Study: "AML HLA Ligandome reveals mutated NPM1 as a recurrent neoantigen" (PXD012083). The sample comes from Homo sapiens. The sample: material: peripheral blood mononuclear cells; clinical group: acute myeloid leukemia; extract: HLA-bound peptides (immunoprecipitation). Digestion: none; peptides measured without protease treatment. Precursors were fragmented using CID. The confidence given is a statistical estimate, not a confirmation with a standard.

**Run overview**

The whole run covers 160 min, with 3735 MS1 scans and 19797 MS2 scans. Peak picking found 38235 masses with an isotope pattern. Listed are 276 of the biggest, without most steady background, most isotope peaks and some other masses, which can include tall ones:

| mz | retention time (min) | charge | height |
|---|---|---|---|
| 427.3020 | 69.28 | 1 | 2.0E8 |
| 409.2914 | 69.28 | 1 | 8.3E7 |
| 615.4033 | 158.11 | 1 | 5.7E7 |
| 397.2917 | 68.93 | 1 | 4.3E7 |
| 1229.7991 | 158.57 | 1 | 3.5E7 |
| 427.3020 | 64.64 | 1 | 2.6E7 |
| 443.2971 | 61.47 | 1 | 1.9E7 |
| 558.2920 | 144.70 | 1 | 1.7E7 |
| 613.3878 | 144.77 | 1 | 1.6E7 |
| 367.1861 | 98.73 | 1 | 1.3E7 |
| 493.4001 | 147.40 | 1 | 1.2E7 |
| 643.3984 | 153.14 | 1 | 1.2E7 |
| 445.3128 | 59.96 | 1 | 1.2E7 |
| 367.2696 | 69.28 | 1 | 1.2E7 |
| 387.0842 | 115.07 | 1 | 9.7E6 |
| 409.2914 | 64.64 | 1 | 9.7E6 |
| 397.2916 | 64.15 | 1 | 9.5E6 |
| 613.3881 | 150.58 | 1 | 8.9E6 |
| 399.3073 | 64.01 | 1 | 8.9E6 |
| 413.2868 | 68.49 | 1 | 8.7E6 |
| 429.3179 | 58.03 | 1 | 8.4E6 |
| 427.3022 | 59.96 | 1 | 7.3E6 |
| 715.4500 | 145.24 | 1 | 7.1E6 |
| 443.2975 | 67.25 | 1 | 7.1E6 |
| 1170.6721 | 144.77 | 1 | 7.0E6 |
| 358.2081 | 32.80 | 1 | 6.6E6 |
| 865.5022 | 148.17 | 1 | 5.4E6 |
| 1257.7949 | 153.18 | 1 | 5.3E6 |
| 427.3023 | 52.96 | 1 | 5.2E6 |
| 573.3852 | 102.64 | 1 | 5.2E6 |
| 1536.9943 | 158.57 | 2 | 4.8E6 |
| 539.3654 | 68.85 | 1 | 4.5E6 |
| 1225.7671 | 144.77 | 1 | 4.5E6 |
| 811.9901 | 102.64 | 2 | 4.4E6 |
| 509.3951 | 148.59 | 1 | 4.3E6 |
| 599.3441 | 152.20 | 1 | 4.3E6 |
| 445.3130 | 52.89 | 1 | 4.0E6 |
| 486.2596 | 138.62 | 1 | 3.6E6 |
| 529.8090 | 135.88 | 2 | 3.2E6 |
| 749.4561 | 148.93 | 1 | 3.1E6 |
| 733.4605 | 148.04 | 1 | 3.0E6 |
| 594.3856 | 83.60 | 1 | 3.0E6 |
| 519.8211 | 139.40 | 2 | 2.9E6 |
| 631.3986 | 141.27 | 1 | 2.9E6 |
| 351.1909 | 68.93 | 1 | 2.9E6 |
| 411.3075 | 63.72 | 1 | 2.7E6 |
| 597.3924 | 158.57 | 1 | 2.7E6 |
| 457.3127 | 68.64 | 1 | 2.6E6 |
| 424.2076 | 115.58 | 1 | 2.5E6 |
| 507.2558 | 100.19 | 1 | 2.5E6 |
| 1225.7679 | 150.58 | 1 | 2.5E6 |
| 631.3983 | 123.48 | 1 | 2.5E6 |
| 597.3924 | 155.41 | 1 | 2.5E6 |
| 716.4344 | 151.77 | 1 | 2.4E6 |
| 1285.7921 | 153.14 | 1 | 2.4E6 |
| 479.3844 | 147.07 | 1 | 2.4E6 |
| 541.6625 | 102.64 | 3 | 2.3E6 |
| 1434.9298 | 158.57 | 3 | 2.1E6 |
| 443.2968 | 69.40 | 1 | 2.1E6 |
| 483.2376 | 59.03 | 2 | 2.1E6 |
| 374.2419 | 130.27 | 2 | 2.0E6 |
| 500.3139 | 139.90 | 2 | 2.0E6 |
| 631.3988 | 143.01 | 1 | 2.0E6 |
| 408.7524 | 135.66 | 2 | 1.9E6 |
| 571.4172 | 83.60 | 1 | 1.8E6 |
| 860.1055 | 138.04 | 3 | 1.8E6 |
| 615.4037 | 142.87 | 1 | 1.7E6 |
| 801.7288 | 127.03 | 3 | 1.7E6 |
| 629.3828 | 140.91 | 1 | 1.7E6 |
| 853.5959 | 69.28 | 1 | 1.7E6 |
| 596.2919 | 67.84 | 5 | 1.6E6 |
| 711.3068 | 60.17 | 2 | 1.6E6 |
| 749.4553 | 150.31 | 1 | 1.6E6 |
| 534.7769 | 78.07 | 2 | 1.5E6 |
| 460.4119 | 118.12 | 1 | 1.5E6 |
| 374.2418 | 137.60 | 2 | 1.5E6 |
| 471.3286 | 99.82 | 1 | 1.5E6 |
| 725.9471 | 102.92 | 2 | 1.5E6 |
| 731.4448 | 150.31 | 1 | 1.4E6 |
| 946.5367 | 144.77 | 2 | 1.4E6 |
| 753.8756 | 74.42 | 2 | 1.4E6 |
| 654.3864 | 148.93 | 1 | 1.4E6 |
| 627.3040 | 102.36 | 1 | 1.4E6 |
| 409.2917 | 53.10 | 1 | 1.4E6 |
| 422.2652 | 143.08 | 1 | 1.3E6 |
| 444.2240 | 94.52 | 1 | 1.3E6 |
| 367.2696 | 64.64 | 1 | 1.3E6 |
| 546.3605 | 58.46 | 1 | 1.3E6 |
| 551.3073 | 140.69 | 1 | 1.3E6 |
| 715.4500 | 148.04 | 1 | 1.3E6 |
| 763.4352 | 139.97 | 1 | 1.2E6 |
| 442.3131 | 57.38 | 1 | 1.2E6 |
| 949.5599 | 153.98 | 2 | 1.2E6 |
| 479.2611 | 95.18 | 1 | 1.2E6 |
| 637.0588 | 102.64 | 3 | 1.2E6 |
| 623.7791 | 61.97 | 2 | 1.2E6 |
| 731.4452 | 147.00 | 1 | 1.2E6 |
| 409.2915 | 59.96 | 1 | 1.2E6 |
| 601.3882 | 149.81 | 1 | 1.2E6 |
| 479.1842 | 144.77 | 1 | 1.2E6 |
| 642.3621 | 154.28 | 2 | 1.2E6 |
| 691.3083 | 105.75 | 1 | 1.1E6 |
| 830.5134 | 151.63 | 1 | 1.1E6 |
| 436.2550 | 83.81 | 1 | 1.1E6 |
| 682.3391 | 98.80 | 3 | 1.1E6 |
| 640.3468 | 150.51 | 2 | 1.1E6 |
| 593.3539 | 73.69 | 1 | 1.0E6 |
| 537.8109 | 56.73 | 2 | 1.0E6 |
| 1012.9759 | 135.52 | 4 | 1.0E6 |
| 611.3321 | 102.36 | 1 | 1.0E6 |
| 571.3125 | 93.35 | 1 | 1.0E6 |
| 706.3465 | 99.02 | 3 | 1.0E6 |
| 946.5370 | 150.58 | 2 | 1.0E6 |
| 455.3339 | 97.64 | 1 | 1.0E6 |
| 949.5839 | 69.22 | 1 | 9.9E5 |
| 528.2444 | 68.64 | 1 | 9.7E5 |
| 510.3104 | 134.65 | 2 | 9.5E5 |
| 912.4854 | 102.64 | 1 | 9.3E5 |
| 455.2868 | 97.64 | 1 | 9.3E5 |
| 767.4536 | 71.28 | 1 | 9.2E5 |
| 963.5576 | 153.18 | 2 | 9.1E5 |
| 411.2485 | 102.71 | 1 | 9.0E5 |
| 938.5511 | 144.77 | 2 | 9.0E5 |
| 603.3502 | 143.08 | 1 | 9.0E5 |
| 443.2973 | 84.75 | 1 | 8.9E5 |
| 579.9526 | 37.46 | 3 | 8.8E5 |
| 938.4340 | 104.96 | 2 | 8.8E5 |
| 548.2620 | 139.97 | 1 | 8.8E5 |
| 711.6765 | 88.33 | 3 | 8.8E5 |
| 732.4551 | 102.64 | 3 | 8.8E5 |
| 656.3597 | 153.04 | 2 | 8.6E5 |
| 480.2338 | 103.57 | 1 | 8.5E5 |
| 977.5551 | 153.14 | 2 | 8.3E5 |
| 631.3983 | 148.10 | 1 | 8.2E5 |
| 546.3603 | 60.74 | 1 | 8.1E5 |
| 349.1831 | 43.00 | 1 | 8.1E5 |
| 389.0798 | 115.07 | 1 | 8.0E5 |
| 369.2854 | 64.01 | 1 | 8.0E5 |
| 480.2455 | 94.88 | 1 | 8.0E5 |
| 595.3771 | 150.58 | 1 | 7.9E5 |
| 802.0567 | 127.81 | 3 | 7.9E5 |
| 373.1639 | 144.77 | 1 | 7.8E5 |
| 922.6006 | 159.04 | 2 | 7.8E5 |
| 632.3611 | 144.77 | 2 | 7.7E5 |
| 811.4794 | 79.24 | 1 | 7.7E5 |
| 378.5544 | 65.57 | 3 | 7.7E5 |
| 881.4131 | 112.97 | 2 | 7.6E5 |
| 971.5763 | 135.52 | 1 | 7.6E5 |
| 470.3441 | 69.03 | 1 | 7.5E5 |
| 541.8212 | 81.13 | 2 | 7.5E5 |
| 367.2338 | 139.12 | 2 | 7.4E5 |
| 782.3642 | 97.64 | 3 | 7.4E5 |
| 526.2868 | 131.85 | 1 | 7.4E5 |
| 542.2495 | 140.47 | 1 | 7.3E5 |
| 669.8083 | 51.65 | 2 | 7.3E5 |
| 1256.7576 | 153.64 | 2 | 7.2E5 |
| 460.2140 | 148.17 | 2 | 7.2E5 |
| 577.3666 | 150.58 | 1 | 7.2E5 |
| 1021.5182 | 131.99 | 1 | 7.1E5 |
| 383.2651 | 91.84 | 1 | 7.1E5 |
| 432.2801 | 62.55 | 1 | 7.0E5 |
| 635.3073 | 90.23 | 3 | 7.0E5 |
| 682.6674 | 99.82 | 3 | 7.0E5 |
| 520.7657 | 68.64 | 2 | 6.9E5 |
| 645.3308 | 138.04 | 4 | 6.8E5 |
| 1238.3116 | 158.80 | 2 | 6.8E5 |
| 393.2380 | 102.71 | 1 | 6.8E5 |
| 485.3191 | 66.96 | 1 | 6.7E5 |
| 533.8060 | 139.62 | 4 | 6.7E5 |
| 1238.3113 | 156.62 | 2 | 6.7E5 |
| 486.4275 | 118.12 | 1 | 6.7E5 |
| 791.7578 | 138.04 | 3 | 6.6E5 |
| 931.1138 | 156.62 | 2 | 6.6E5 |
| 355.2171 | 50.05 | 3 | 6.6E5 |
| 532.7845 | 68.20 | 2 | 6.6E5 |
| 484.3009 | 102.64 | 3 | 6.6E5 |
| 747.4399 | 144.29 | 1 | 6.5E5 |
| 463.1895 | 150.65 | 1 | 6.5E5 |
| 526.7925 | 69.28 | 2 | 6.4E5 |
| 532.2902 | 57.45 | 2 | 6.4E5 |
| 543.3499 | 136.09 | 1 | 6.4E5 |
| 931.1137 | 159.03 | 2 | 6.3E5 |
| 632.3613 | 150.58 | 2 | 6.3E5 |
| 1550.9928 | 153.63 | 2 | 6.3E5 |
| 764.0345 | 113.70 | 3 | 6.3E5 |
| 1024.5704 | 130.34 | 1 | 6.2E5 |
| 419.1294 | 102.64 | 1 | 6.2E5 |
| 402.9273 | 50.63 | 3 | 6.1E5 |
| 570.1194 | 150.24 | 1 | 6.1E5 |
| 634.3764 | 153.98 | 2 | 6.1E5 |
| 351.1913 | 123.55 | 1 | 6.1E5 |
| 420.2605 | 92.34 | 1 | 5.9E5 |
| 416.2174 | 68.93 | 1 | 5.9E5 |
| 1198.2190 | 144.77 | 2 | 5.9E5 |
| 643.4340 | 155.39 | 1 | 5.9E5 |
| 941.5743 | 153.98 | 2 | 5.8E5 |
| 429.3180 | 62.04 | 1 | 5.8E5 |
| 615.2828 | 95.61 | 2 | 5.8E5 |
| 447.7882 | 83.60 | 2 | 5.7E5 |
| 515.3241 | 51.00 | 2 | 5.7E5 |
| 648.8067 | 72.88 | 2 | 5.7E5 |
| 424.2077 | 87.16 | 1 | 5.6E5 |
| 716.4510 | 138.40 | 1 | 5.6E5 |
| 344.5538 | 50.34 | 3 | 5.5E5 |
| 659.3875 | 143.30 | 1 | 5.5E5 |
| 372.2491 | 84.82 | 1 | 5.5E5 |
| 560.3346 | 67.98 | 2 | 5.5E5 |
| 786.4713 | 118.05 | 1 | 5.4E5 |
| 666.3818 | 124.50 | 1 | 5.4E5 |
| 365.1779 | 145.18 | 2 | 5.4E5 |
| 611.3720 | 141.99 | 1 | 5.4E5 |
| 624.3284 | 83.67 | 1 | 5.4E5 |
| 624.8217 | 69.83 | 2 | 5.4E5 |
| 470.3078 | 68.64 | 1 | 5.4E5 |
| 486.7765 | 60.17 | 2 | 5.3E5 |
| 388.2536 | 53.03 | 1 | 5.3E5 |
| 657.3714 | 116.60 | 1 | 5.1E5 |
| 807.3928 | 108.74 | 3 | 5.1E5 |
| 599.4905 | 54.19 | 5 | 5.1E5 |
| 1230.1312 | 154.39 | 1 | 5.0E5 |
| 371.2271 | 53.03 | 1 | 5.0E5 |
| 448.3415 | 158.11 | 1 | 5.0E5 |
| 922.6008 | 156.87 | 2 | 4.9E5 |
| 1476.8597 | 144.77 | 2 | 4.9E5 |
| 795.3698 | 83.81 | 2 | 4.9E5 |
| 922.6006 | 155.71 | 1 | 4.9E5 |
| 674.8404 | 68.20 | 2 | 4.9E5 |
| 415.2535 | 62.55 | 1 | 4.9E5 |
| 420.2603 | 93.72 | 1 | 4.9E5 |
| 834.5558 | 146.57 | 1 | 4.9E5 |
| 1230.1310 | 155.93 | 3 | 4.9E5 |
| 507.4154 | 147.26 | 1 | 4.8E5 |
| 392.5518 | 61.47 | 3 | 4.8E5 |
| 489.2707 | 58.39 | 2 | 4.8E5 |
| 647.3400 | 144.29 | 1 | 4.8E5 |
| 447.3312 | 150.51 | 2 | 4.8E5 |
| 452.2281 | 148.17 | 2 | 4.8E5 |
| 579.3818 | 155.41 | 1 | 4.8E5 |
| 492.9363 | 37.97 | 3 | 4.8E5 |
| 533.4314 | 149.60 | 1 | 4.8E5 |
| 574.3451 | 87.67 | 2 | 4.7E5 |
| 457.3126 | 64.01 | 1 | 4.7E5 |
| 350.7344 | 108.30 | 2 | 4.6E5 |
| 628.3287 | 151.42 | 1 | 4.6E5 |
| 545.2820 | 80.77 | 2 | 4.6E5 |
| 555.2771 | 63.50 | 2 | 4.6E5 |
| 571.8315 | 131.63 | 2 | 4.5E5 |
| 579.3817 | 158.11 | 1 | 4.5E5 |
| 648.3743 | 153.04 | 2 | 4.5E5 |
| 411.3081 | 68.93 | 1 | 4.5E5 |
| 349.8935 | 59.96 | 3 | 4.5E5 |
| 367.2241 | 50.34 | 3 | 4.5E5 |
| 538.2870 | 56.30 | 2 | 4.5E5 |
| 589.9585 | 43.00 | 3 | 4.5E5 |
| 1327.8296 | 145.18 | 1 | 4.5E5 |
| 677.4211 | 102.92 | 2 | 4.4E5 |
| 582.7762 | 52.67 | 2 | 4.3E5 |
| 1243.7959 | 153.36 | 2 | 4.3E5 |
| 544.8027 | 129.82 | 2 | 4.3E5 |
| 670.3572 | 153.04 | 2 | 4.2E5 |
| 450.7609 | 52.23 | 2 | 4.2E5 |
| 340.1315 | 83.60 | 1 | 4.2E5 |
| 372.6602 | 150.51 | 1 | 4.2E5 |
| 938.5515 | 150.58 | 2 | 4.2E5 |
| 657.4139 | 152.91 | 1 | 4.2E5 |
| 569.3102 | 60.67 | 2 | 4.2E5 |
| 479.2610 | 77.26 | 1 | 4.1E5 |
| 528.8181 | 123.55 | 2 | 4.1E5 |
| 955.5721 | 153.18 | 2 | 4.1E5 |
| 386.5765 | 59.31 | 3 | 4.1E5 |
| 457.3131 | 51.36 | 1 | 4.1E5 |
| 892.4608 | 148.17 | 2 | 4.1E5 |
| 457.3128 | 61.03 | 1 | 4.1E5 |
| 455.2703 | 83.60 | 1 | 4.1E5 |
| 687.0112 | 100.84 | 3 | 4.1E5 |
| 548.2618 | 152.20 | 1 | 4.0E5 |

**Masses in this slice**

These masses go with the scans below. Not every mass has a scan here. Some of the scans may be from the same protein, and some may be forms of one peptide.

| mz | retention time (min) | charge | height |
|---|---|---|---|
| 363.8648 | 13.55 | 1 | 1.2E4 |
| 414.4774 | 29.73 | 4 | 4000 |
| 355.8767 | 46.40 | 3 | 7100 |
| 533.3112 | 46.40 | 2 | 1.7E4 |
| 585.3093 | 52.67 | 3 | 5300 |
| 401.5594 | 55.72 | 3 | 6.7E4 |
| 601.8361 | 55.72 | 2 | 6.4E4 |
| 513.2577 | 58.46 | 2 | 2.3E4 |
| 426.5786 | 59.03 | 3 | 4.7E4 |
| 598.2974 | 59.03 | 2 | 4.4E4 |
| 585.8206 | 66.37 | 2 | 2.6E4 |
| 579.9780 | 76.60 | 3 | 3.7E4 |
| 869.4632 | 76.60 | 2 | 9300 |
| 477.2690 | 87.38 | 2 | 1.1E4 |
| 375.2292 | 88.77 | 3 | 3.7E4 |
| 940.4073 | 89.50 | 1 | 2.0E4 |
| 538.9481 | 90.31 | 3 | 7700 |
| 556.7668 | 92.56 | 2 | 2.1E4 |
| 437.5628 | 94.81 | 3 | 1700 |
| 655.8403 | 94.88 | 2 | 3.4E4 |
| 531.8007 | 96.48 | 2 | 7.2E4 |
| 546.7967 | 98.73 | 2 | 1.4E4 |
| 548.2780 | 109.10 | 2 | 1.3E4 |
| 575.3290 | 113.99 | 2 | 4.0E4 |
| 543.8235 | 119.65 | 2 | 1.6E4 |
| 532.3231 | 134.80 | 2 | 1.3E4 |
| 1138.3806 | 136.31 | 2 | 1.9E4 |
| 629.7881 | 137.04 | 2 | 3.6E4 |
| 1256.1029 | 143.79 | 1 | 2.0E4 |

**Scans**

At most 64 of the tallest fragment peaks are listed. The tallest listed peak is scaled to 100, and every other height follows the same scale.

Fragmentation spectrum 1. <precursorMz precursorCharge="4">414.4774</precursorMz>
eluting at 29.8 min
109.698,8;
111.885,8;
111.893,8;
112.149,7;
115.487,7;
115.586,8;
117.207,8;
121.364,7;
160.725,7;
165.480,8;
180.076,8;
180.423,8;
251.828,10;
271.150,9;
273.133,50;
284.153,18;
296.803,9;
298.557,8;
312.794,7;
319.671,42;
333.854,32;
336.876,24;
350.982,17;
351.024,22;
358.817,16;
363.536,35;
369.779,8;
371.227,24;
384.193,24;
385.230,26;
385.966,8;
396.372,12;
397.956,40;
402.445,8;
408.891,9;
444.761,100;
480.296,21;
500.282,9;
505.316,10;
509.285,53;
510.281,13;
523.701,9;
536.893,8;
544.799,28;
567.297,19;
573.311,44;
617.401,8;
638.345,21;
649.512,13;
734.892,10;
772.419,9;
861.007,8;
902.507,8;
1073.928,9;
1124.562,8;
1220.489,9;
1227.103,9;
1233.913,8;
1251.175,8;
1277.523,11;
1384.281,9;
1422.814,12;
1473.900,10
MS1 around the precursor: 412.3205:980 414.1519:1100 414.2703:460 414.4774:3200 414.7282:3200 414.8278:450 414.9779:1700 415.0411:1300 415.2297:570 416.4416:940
Top candidate: NRAAPGAEFAPNKRR
Match probability: 0.90
From: Non-POU domain-containing octamer-binding protein (NONO, Q15233)
Ion assignments: b_2 = 271.150 | b_6++ = 284.153 | b_7++ = 319.671 | y_9+++ = 363.536 | y_6++ = 371.227 | b_8++ = 384.193 | y_14++++ = 385.966 | y_7++ = 444.761 | y_8-H2O++ = 500.282 | y_8++ = 509.285 | b_5 = 510.281 | y_9++ = 544.799 | b_6 = 567.297 | y_10++ = 573.311

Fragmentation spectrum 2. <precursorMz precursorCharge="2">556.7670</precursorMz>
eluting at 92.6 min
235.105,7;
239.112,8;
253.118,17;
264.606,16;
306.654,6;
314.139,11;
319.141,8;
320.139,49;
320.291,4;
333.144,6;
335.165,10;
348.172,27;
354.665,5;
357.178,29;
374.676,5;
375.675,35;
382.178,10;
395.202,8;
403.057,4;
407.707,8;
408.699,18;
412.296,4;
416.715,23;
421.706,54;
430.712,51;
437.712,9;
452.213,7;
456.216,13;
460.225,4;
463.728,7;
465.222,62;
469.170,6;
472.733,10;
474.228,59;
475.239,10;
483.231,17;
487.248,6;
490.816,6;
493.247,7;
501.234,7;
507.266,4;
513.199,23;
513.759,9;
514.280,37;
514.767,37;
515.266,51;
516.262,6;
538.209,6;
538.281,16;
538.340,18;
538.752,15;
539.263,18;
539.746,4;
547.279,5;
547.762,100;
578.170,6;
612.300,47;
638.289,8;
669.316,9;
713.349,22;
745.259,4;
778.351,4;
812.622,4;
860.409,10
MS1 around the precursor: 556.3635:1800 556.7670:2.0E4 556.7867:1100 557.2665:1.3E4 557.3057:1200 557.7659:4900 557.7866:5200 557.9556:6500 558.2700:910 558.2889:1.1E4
Top candidate: GRNFHTFSF
Match probability: 0.98
From: A-kinase anchor protein 17A (AKAP17A, Q02040)
Ion assignments: y_2-H2O = 235.105 | HT internal = 239.112 | y_2 = 253.118 | b_5++ = 306.654 | b_6-H2O++ = 348.172 | b_6++ = 357.178 | y_3-H2O = 382.178 | b_7-H2O++ = 421.706 | b_7++ = 430.712 | b_8-H2O++ = 465.222 | b_8++ = 474.228 | b_4 = 475.239 | y_4 = 501.234 | prec-H2O++ = 547.762 | b_5 = 612.300 | y_5 = 638.289 | b_6 = 713.349 | b_7 = 860.409

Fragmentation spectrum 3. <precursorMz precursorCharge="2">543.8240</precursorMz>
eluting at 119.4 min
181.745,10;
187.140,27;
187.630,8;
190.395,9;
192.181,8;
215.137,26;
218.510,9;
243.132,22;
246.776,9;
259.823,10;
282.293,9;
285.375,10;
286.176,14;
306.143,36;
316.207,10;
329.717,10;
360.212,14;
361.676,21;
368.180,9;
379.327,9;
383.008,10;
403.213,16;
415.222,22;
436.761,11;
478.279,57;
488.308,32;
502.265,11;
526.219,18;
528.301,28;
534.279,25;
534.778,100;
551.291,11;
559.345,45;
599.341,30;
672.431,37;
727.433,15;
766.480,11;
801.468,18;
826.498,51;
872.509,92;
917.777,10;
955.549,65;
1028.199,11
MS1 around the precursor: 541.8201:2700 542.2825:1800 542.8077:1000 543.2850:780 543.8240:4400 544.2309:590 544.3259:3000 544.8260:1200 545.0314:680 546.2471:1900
Top candidate: TLAEIAKVEL
Match probability: 0.99
From: Non-POU domain-containing octamer-binding protein (NONO, Q15233)
Ion assignments: b_2 = 215.137 | y_2-H2O = 243.132 | b_3 = 286.176 | y_3 = 360.212 | b_4 = 415.222 | y_8++ = 436.761 | b_9++ = 478.279 | y_4 = 488.308 | b_5 = 528.301 | y_5 = 559.345 | b_6 = 599.341 | y_6 = 672.431 | b_7 = 727.433 | y_7 = 801.468 | b_8 = 826.498 | y_8 = 872.509 | b_9 = 955.549

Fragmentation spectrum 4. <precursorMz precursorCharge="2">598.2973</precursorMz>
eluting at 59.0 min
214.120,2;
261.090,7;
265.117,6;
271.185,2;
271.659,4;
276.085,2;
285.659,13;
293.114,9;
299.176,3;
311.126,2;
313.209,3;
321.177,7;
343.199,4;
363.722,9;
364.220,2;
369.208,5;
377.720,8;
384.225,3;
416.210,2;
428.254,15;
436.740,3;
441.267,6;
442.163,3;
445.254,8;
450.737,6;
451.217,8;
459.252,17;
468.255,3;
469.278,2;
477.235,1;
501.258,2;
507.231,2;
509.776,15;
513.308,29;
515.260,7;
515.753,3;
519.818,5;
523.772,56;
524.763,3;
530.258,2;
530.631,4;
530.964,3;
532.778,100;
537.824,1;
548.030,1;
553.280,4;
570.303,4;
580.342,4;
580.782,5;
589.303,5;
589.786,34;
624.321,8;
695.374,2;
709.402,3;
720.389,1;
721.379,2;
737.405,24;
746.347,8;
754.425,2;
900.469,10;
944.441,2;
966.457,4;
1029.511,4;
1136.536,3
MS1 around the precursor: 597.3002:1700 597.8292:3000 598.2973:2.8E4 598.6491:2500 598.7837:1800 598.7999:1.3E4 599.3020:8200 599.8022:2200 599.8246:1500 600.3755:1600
Top candidate: RRQEAIYEM
Match probability: 0.98
From: Neuroepithelial cell-transforming gene 1 protein (NET1, Q7Z628)
Ion assignments: y_2-H2O = 261.090 | YE-CO internal = 265.117 | b_4++ = 285.659 | YE internal = 293.114 | b_2 = 313.209 | b_5++ = 321.177 | b_6-NH3++ = 369.208 | b_6++ = 377.720 | b_3 = 441.267 | y_3 = 442.163 | b_7-NH3++ = 450.737 | b_7++ = 459.252 | EAIY internal = 477.235 | b_8-NH3++ = 515.260 | b_8++ = 523.772 | b_4-NH3 = 553.280 | prec-NH3++ = 589.786 | b_5-NH3 = 624.321 | b_6-NH3 = 737.405 | b_6 = 754.425 | b_7-NH3 = 900.469 | b_8-NH3 = 1029.511

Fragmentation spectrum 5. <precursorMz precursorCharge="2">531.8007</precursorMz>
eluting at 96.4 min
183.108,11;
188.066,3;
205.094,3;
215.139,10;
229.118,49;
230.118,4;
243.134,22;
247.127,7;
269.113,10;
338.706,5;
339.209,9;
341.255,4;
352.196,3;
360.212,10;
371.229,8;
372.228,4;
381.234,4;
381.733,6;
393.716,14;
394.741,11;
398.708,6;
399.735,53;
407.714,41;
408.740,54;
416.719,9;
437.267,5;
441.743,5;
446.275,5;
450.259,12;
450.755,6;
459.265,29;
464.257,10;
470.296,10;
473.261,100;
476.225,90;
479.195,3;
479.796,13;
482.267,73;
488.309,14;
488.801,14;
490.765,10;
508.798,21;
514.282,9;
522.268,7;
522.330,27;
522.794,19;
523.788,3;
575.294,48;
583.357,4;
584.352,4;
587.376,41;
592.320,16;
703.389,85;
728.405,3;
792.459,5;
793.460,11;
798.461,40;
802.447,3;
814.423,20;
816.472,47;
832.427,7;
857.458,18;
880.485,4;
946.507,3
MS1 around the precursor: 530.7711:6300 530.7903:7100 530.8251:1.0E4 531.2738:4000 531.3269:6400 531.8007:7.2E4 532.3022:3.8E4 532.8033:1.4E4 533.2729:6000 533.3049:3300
Top candidate: GRFDVKIEV
Match probability: 0.99
From: Sodium/potassium-transporting ATPase subunit beta-1 (ATP1B1, P05026)
Ion assignments: IE-CO internal = 215.139 | y_2-H2O = 229.118 | IE internal = 243.134 | y_2 = 247.127 | VKI internal = 341.255 | b_6++ = 352.196 | y_3 = 360.212 | KIE internal = 371.229 | b_7-H2O++ = 399.735 | b_7++ = 408.740 | b_8-H2O++ = 464.257 | y_4-H2O = 470.296 | b_8++ = 473.261 | b_4 = 476.225 | y_4 = 488.309 | prec-H2O++ = 522.794 | b_5 = 575.294 | y_5 = 587.376 | b_6 = 703.389 | b_7-H2O = 798.461 | b_7 = 816.472

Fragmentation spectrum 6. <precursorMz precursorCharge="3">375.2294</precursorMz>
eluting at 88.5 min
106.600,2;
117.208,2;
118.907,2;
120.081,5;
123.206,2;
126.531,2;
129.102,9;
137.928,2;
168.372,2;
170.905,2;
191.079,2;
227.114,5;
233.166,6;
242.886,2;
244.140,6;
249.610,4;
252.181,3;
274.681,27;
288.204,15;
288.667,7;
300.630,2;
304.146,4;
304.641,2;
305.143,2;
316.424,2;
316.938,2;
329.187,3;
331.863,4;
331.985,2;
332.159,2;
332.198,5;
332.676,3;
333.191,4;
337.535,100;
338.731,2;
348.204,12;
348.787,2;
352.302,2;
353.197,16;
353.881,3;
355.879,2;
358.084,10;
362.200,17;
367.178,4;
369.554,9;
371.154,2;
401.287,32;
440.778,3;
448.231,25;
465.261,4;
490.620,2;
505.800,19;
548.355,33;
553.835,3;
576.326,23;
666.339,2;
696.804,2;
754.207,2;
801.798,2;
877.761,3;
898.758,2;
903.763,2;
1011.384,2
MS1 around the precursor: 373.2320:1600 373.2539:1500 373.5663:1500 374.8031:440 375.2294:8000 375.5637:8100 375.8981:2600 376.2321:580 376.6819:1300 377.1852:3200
Top candidate: SRFGKFIRI
Match probability: 0.99
From: Myosin-9 (MYH9, P35579) (or a close relative)
Ion assignments: F immonium = 120.081 | b_2-NH3 = 227.114 | b_2 = 244.140 | y_4++ = 274.681 | y_2 = 288.204 | b_5++ = 288.667 | FGK internal = 333.191 | y_5++ = 338.731 | b_6-H2O++ = 353.197 | b_6++ = 362.200 | prec-NH3+++ = 369.554 | y_3 = 401.287 | y_7++ = 440.778 | b_4 = 448.231 | y_4 = 548.355 | b_5 = 576.326

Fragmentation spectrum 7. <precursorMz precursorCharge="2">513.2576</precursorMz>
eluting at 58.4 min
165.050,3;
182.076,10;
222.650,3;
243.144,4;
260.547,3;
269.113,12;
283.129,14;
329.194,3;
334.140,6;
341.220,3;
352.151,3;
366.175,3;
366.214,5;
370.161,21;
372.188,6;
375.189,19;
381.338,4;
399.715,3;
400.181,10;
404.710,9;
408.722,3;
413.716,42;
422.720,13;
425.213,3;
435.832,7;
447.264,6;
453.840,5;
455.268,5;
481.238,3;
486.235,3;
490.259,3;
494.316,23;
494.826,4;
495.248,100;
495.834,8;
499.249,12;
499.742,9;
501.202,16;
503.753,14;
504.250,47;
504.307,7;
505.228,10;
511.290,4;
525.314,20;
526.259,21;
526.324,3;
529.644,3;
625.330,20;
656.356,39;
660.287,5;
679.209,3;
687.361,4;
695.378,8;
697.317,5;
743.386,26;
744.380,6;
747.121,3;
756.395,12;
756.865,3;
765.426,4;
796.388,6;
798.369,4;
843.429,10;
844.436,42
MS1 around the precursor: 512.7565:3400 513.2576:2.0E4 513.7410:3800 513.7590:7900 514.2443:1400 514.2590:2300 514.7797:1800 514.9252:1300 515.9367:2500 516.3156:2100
Top candidate: ARTPVMSTY
Match probability: 0.99
From: Puromycin-sensitive aminopeptidase (NPEPPS, P55786)
Ion assignments: y_2 = 283.129 | b_3 = 329.194 | y_3-H2O = 352.151 | y_3 = 370.161 | b_8-H2O++ = 413.716 | b_8++ = 422.720 | y_4 = 501.202 | prec-H2O++ = 504.250 | b_5 = 525.314 | b_6 = 656.356 | y_6 = 697.317 | b_7 = 743.386 | y_7 = 798.369 | b_8 = 844.436

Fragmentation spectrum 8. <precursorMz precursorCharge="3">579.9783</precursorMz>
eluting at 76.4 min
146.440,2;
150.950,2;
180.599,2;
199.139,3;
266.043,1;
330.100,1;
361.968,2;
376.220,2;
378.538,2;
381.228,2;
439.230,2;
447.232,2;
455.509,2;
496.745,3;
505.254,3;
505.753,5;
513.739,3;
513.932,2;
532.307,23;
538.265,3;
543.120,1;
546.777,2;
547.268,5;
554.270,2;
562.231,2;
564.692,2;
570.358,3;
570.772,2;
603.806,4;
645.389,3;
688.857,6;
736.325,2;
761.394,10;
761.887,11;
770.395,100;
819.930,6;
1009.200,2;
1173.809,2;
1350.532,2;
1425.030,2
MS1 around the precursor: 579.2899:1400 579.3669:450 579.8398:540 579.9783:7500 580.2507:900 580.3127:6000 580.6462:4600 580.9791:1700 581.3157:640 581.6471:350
Top candidate: VVYENMKQTLGVTQK
Match probability: 0.99
From: Mitochondrial adenyl nucleotide antiporter SLC25A24 (SLC25A24, Q6NUK1)
Ion assignments: y_3 = 376.220 | b_8++ = 496.745 | y_13+++ = 513.932 | y_5 = 532.307 | b_9-H2O++ = 538.265 | b_9++ = 547.268 | b_10++ = 603.806 | y_6 = 645.389 | y_12++ = 688.857 | b_6 = 736.325 | y_13-H2O++ = 761.394 | y_13-NH3++ = 761.887 | y_13++ = 770.395 | y_14++ = 819.930

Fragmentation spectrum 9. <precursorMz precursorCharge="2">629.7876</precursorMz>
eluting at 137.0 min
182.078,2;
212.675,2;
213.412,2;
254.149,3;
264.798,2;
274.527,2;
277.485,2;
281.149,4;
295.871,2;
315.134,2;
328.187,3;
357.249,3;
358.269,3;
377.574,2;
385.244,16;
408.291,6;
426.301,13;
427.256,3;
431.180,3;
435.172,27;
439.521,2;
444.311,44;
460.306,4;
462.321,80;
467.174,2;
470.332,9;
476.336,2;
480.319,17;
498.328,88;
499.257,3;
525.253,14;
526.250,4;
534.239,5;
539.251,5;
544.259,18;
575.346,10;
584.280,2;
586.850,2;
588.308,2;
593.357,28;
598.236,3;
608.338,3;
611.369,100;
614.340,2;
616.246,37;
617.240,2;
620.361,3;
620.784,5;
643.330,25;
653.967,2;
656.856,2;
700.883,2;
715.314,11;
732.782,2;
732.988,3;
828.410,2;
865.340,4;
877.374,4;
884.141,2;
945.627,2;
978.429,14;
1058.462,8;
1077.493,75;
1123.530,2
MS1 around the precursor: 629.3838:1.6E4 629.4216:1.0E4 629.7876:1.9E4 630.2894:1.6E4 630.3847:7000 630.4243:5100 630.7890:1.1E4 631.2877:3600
Top candidate: TAEEIAM(ox)LCVY
Match probability: 0.85
From: Dehydrogenase/reductase SDR family member 6 (BDH2, Q9BUT1)
Ion assignments: y_1 = 182.078 | y_2 = 281.149 | b_4 = 431.180 | b_5-H2O = 526.250 | b_5 = 544.259 | prec-H2O++ = 620.784 | y_6 = 715.314 | y_7 = 828.410 | b_9 = 978.429 | b_10 = 1077.493

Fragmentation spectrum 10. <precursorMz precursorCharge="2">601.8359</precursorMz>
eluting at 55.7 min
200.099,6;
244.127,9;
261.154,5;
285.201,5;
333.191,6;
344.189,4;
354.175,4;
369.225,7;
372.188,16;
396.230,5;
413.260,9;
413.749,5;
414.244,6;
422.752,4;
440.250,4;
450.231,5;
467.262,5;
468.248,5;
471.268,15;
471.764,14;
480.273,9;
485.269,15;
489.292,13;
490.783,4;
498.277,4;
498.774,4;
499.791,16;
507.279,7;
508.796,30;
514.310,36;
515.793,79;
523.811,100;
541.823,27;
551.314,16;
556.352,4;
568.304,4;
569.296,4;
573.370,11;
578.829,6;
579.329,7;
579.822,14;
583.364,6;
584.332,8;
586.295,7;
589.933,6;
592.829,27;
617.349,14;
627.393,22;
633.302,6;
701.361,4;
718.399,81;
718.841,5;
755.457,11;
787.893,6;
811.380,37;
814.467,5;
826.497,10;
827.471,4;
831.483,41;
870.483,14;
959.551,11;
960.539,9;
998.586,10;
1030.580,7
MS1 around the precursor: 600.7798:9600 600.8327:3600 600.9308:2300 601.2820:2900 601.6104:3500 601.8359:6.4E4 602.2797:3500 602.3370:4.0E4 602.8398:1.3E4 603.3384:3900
Top candidate: TAAQITQRKW
Match probability: 0.99
From: HLA class I histocompatibility antigen, B alpha chain (HLA-B, P01889)
Ion assignments: b_3 = 244.127 | RK internal = 285.201 | y_2 = 333.191 | b_4-H2O = 354.175 | b_4 = 372.188 | QRK internal = 413.260 | b_5-H2O = 467.262 | b_5-NH3 = 468.248 | y_7-H2O++ = 471.268 | y_7-NH3++ = 471.764 | y_7++ = 480.273 | b_5 = 485.269 | y_3 = 489.292 | b_9-H2O++ = 490.783 | b_9++ = 499.791 | y_8-NH3++ = 507.279 | TQRK internal = 514.310 | y_8++ = 515.793 | y_9++ = 551.314 | b_6-H2O = 568.304 | b_6-NH3 = 569.296 | prec-H2O++ = 592.829 | y_4 = 617.349 | y_5-NH3 = 701.361 | y_5 = 718.399 | y_6-NH3 = 814.467 | y_6 = 831.483 | b_8 = 870.483 | y_7 = 959.551 | b_9 = 998.586 | y_8 = 1030.580

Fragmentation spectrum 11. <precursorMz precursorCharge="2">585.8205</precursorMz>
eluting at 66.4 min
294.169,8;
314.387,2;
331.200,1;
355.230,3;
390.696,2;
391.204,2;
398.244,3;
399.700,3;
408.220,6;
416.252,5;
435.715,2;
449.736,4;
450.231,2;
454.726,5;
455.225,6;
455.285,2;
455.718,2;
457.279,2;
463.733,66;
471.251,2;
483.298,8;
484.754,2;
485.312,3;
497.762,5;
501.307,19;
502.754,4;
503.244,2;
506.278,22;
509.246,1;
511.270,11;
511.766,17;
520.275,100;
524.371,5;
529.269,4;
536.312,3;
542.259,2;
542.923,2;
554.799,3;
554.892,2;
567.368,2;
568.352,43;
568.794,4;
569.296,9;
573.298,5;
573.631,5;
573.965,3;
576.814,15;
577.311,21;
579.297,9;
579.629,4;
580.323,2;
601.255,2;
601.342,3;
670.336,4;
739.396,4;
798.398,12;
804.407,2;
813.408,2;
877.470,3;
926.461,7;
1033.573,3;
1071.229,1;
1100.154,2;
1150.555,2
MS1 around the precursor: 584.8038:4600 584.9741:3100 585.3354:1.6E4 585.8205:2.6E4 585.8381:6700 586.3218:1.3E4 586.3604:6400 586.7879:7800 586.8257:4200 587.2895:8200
Top candidate: HRFQTQQLL
Match probability: 0.99
From: Tyrosine-protein kinase BTK (BTK, Q06187)
Ion assignments: b_2 = 294.169 | b_6-H2O++ = 390.696 | b_6++ = 399.700 | b_7-H2O++ = 454.726 | b_7-NH3++ = 455.225 | b_7++ = 463.733 | y_4 = 501.307 | b_8-H2O++ = 511.270 | b_8-NH3++ = 511.766 | b_8++ = 520.275 | b_4 = 569.296 | prec-H2O++ = 576.814 | prec-NH3++ = 577.311 | b_5 = 670.336 | b_6 = 798.398 | y_7 = 877.470 | b_7 = 926.461 | y_8 = 1033.573

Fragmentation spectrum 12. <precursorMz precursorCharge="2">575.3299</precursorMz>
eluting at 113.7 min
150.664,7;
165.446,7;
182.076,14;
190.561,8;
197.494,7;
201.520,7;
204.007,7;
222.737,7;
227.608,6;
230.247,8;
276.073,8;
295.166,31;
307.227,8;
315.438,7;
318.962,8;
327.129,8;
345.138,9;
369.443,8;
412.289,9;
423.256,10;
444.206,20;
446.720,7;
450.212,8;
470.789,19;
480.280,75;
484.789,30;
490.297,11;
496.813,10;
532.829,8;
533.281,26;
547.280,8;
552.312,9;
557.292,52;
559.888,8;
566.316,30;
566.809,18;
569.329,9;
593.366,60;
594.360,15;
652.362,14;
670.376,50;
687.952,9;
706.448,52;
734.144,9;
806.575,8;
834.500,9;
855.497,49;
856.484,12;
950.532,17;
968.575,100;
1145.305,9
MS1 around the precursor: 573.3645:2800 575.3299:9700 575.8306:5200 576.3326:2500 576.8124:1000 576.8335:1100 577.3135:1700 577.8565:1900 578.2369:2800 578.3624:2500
Top candidate: VTDGAILGKLY
Match probability: 0.99
From: Histone-lysine N-methyltransferase 2C (KMT2C, Q8NEZ4)
Ion assignments: y_2 = 295.166 | TDGA internal = 345.138 | ILGK internal = 412.289 | y_3 = 423.256 | b_5 = 444.206 | y_4 = 480.280 | b_10++ = 484.789 | b_6 = 557.292 | prec-H2O++ = 566.316 | prec-NH3++ = 566.809 | y_5 = 593.366 | b_7-H2O = 652.362 | b_7 = 670.376 | y_6 = 706.448 | y_8 = 834.500 | b_9 = 855.497 | b_10 = 968.575

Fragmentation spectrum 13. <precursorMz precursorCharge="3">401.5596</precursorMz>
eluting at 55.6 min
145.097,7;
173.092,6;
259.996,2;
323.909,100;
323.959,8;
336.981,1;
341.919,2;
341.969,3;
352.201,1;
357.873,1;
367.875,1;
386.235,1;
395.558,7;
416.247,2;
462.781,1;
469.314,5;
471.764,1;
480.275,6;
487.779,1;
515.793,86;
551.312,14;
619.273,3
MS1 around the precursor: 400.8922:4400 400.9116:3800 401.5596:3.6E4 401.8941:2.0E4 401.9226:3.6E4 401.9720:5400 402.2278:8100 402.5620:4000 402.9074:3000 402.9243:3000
Same neutral mass as scan 10, in a different charge state and at about the same time. Shared peaks include scan 10's y_7++, y_8++ and y_9++.
Top candidate: TAAQITQRKW
Match probability: 0.90
From: HLA class I histocompatibility antigen, B alpha chain (HLA-B, P01889)
Ion assignments: a_2 = 145.097 | b_2 = 173.092 | y_9+++ = 367.875 | prec-H2O+++ = 395.558 | y_6++ = 416.247 | y_7-NH3++ = 471.764 | y_7++ = 480.275 | y_8++ = 515.793 | y_9++ = 551.312

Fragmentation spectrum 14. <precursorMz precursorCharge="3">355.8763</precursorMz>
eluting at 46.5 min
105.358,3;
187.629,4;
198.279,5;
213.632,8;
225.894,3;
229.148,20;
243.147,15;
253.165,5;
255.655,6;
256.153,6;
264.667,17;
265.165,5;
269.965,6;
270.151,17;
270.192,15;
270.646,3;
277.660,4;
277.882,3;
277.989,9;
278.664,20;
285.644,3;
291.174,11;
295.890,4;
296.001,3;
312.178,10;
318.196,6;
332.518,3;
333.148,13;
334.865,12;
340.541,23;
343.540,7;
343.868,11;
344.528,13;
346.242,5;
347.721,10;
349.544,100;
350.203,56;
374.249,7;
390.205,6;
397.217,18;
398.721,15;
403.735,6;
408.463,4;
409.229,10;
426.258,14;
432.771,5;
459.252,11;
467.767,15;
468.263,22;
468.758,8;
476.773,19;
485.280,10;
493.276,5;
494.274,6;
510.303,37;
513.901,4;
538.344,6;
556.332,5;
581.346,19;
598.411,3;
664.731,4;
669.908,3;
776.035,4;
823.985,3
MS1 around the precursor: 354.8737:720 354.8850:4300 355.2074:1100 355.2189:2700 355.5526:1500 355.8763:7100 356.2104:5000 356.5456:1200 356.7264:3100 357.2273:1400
Top candidate: IRSQAIHQL
Match probability: 0.99
From: Lysine--tRNA ligase (KARS1, Q15046)
Ion assignments: b_4++ = 243.147 | b_2-NH3 = 253.165 | y_4++ = 255.655 | b_5-NH3++ = 270.151 | b_2 = 270.192 | b_5++ = 278.664 | y_5++ = 291.174 | prec-NH3+++ = 350.203 | y_7-NH3++ = 390.205 | y_3 = 397.217 | y_7++ = 398.721 | b_7++ = 403.735 | b_8-NH3++ = 459.252 | b_8++ = 467.767 | b_4-NH3 = 468.263 | y_8++ = 476.773 | b_4 = 485.280 | y_4-NH3 = 493.276 | y_4 = 510.303 | y_5 = 581.346

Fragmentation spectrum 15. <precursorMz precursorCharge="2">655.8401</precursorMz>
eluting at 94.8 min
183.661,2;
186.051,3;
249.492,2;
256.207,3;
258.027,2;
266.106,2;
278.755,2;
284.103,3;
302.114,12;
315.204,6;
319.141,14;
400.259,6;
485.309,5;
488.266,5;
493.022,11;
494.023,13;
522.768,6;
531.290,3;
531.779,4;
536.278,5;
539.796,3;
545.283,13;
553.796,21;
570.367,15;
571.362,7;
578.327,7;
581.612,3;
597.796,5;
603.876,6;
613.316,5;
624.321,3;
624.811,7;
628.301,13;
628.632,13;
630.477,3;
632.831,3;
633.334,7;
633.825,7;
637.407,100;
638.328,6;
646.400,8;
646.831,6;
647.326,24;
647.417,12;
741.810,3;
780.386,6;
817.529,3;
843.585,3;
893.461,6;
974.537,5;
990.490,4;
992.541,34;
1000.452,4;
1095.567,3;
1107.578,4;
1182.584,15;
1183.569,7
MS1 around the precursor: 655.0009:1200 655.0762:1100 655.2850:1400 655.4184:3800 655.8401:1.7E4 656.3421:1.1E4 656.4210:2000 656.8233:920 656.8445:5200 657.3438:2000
Top candidate: KSFSKSDLVNW
Match probability: 0.99
From: Nardilysin (NRDC, O43847)
Ion assignments: y_2-NH3 = 302.114 | y_2 = 319.141 | b_9-NH3++ = 488.266 | y_4 = 531.290 | b_10-NH3++ = 545.283 | b_10++ = 553.796 | b_5 = 578.327 | y_5-H2O = 628.301 | prec-H2O++ = 646.831 | prec-NH3++ = 647.326 | b_7 = 780.386 | b_8 = 893.461 | b_9-H2O = 974.537 | b_9 = 992.541 | y_9 = 1095.567 | y_10 = 1182.584

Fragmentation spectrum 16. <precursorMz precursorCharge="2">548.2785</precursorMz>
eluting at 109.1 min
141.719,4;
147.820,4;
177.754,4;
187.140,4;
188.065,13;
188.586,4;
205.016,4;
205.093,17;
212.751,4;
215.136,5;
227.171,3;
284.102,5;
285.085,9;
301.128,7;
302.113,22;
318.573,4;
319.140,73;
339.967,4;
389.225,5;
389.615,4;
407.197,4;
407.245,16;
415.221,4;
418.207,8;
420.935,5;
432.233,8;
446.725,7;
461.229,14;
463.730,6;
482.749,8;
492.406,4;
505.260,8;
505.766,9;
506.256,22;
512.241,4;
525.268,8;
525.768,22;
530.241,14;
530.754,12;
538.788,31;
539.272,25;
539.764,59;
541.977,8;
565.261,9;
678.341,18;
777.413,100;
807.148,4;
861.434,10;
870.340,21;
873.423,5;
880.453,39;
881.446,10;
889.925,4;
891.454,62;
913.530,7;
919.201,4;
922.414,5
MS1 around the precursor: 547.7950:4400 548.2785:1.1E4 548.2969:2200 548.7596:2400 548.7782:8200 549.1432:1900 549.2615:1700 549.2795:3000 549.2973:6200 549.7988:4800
Against scan 15, this peptide measures about 215.12 Da lighter. The peaks in common include scan 15's y_2. Shifted by that mass: that scan's b_7 to 565.261 (b_5 here), b_8 to 678.341 (b_6 here), b_9 to 777.413 (b_7 here).
Top candidate: FSKSDLVNW
Match probability: 0.98
From: Nardilysin (NRDC, O43847)
Ion assignments: y_2-H2O = 301.128 | y_2-NH3 = 302.113 | y_2 = 319.140 | y_3 = 418.207 | prec-H2O++ = 539.272 | prec-NH3++ = 539.764 | b_5 = 565.261 | b_6 = 678.341 | b_7 = 777.413 | y_7 = 861.434 | b_8 = 891.454

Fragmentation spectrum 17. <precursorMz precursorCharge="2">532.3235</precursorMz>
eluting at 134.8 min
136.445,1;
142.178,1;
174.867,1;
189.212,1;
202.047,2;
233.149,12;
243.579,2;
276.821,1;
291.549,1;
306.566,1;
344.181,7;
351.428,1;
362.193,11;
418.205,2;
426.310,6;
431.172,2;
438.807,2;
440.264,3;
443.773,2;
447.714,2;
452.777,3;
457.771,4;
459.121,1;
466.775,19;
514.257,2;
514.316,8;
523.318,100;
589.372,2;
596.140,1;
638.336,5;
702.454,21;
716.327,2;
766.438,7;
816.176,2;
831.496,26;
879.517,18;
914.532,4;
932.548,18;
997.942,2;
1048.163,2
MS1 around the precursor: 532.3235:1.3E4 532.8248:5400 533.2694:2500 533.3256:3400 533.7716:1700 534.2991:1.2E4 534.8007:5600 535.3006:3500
Top candidate: ALLKYIETL
Match probability: 0.90
Competing matches: AILKYIETL 0.05
Mass alone cannot separate the I and L versions.
From: ATP-dependent RNA helicase A (DHX9, Q08211) (or a close relative)
Ion assignments (best match): y_2 = 233.149 | y_3-H2O = 344.181 | y_3 = 362.193 | b_4 = 426.310 | y_7++ = 440.264 | b_8-H2O++ = 457.771 | b_8++ = 466.775 | prec-H2O++ = 523.318 | b_5 = 589.372 | y_5 = 638.336 | b_6 = 702.454 | y_6 = 766.438 | b_7 = 831.496 | y_7 = 879.517 | b_8-H2O = 914.532 | b_8 = 932.548

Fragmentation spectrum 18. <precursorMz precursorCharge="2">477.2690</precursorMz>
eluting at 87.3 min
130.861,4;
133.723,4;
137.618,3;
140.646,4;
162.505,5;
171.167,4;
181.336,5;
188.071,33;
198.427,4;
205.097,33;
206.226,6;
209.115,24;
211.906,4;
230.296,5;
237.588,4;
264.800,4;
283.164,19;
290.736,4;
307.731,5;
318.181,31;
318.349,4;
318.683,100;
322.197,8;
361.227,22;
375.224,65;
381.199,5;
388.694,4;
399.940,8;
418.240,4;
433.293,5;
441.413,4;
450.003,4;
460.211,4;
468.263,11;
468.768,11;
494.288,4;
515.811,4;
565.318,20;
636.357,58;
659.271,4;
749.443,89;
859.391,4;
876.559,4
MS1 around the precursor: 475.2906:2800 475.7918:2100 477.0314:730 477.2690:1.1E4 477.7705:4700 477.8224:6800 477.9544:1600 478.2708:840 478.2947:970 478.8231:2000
Top candidate: RSHLAALW
Match probability: 0.95
From: Basigin (BSG, P35613)
Ion assignments: y_1 = 205.097 | b_5++ = 283.164 | y_2 = 318.181 | b_6++ = 318.683 | b_7++ = 375.224 | b_3 = 381.199 | prec-H2O++ = 468.263 | prec-H2O++ 13C = 468.768 | b_4 = 494.288 | b_5 = 565.318 | b_6 = 636.357 | b_7 = 749.443

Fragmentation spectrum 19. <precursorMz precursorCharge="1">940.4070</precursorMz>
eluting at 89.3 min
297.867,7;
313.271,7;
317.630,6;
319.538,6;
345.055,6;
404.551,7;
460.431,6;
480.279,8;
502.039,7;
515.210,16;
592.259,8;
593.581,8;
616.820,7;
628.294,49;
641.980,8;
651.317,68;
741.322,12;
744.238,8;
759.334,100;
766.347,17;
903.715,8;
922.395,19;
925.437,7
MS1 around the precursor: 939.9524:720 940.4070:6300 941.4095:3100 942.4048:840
Top candidate: SSDPGALMY
Match probability: 0.99
From: Neutrophil collagenase (MMP8, P22894)
Ion assignments: b_6 = 515.210 | b_7 = 628.294 | y_6 = 651.317 | b_8-H2O = 741.322 | b_8 = 759.334 | y_7 = 766.347 | prec-H2O = 922.395

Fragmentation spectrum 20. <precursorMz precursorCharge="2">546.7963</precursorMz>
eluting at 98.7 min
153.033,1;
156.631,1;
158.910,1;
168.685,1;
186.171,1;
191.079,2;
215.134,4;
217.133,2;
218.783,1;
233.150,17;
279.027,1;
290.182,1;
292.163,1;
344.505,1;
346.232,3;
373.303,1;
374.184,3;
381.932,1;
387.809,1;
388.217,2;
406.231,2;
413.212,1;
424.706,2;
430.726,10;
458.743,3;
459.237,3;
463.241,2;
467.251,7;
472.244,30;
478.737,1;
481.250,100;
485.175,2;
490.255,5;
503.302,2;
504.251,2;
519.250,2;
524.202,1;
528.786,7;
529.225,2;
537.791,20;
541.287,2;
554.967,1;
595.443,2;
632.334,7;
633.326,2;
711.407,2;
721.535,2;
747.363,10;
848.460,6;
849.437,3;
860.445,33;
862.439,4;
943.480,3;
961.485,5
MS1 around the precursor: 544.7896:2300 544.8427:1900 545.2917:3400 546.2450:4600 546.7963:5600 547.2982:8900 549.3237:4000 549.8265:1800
Top candidate: IMHHIDITL
Match probability: 0.99
From: Nipped-B-like protein (NIPBL, Q6KC79)
Ion assignments: y_2 = 233.150 | y_3 = 346.232 | b_6++ = 374.184 | b_7++ = 430.726 | b_8-H2O++ = 472.244 | b_8++ = 481.250 | y_8++ = 490.255 | b_4 = 519.250 | prec-H2O++ = 537.791 | b_5 = 632.334 | y_6 = 711.407 | b_6 = 747.363 | y_7 = 848.460 | b_7 = 860.445 | b_8-H2O = 943.480 | b_8 = 961.485

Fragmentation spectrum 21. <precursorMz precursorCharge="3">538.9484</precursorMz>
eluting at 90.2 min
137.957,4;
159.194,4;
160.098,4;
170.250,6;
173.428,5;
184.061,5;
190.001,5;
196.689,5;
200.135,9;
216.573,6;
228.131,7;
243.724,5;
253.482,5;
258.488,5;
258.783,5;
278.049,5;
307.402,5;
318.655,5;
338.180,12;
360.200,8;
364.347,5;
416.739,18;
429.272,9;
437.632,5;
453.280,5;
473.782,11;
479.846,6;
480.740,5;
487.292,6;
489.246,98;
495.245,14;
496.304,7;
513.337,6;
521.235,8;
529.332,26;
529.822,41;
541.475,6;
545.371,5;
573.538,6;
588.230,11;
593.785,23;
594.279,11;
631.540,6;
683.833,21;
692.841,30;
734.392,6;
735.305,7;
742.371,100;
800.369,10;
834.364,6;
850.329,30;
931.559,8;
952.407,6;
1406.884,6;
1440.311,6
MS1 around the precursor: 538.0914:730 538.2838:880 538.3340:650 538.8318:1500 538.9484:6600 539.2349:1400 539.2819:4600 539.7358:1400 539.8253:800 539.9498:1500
Top candidate: FKRGADPGMPEPTVL
Match probability: 0.90
From: Mitochondrial import receptor subunit TOM7 homolog (TOMM7, Q9P0U1)
Ion assignments: b_6++ = 338.180 | y_4 = 429.272 | b_9++ = 480.740 | b_11++ = 593.785 | b_13-H2O++ = 683.833 | b_13++ = 692.841 | y_14++ = 734.392 | b_14++ = 742.371

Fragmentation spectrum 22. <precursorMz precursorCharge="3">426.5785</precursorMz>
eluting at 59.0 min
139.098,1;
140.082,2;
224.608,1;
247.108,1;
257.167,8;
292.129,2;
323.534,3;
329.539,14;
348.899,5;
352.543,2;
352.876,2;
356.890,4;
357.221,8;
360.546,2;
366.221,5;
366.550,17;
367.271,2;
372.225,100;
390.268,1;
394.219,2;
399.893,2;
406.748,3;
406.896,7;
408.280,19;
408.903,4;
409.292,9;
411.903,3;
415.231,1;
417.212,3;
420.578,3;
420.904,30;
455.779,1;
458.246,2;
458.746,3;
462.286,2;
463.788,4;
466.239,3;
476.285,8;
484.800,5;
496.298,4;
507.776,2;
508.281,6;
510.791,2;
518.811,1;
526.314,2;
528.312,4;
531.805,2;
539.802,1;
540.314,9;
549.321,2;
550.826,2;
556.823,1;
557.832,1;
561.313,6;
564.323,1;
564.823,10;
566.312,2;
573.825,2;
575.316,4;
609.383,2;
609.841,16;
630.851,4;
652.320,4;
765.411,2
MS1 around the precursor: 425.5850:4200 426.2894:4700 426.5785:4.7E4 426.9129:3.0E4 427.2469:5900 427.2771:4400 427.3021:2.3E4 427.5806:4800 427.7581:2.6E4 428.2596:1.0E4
Top candidate: RTVRIWRQY
Match probability: 0.99
From: Probable cytosolic iron-sulfur protein assembly protein CIAO1 (CIAO1, O76071)
Ion assignments: b_4++ = 257.167 | y_2-H2O = 292.129 | b_3 = 357.221 | b_6++ = 406.748 | prec-H2O+++ = 420.578 | prec-NH3+++ = 420.904 | y_3 = 466.239 | b_7-NH3++ = 476.285 | b_7++ = 484.800 | b_4-NH3 = 496.298 | y_7++ = 510.791 | b_8-NH3++ = 540.314 | y_8++ = 561.313 | b_5-NH3 = 609.383 | y_4 = 652.320 | y_5 = 765.411

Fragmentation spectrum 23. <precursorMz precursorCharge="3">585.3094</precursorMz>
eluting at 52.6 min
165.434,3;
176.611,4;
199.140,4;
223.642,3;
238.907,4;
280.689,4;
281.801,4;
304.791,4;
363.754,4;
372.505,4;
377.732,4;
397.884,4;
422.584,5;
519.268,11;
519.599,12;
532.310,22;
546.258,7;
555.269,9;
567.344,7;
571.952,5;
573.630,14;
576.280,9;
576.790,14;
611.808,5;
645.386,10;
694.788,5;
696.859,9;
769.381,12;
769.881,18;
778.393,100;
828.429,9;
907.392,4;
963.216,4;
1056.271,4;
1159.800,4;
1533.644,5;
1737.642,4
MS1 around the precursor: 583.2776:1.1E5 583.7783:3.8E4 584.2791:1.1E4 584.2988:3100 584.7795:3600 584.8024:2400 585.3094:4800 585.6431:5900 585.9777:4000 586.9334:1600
Against scan 8, the neutral mass is about 15.99 Da heavier. The peaks in common include scan 8's y_5 and y_6. Moved by the same mass, divided by the ion's charge: scan 8's b_9++ to 555.269, b_10++ to 611.808, y_12++ to 696.859, y_13++ to 778.393.
Top candidate: VVYENM(ox)KQTLGVTQK
Match probability: 0.90
From: Mitochondrial adenyl nucleotide antiporter SLC25A24 (SLC25A24, Q6NUK1)
Ion assignments: b_2 = 199.140 | y_5 = 532.310 | b_9-H2O++ = 546.258 | b_9++ = 555.269 | b_10++ = 611.808 | y_6 = 645.386 | y_12++ = 696.859 | y_13-H2O++ = 769.381 | y_13-NH3++ = 769.881 | y_13++ = 778.393

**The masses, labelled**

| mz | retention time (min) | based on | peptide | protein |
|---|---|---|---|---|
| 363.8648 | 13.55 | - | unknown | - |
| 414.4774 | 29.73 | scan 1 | NRAAPGAEFAPNKRR | NONO |
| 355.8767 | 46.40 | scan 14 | IRSQAIHQL | KARS1 |
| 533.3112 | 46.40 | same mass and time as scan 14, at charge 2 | IRSQAIHQL | KARS1 |
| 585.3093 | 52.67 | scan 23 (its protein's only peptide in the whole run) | VVYENM(ox)KQTLGVTQK | SLC25A24 (rests on one peptide) |
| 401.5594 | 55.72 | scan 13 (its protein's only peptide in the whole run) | TAAQITQRKW | HLA-B (rests on one peptide) |
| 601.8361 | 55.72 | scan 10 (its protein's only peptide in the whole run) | TAAQITQRKW | HLA-B (rests on one peptide) |
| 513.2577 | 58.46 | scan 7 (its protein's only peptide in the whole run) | ARTPVMSTY | NPEPPS (rests on one peptide) |
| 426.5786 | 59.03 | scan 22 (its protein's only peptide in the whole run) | RTVRIWRQY | CIAO1 (rests on one peptide) |
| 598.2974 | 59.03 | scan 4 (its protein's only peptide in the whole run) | RRQEAIYEM | NET1 (rests on one peptide) |
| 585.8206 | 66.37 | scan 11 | HRFQTQQLL | BTK |
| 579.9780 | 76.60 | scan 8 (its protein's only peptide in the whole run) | VVYENMKQTLGVTQK | SLC25A24 (rests on one peptide) |
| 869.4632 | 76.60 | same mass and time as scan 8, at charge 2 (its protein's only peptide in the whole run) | VVYENMKQTLGVTQK | SLC25A24 (rests on one peptide) |
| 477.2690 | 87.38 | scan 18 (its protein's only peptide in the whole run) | RSHLAALW | BSG (rests on one peptide) |
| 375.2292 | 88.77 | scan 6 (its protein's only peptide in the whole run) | SRFGKFIRI | MYH9 (or a close relative) (rests on one peptide) |
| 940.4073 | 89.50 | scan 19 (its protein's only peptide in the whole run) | SSDPGALMY | MMP8 (rests on one peptide) |
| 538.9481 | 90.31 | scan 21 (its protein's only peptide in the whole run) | FKRGADPGMPEPTVL | TOMM7 (rests on one peptide) |
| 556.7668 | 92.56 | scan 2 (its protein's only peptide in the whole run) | GRNFHTFSF | AKAP17A (rests on one peptide) |
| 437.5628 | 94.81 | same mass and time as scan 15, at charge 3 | KSFSKSDLVNW | NRDC |
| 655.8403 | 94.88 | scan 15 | KSFSKSDLVNW | NRDC |
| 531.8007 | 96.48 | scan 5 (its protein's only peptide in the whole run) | GRFDVKIEV | ATP1B1 (rests on one peptide) |
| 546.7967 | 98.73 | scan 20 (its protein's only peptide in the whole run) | IMHHIDITL | NIPBL (rests on one peptide) |
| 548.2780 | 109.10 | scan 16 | FSKSDLVNW | NRDC |
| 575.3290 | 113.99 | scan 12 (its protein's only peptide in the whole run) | VTDGAILGKLY | KMT2C (rests on one peptide) |
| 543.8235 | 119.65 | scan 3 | TLAEIAKVEL | NONO |
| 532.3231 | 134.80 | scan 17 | ALLKYIETL | DHX9 (or a close relative) |
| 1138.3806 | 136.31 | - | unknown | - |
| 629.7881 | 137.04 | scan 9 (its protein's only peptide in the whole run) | TAEEIAM(ox)LCVY | BDH2 (rests on one peptide) |
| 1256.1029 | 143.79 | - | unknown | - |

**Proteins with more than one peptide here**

- Scans 1 and 3: 2 peptides of Non-POU domain-containing octamer-binding protein (NONO, Q15233). These scans cover residues 120-129 and 455-469 of its 471 residues.
- Scans 15 and 16: 2 peptides of Nardilysin (NRDC, O43847). These scans cover residues 1061-1071 of its 1151 residues.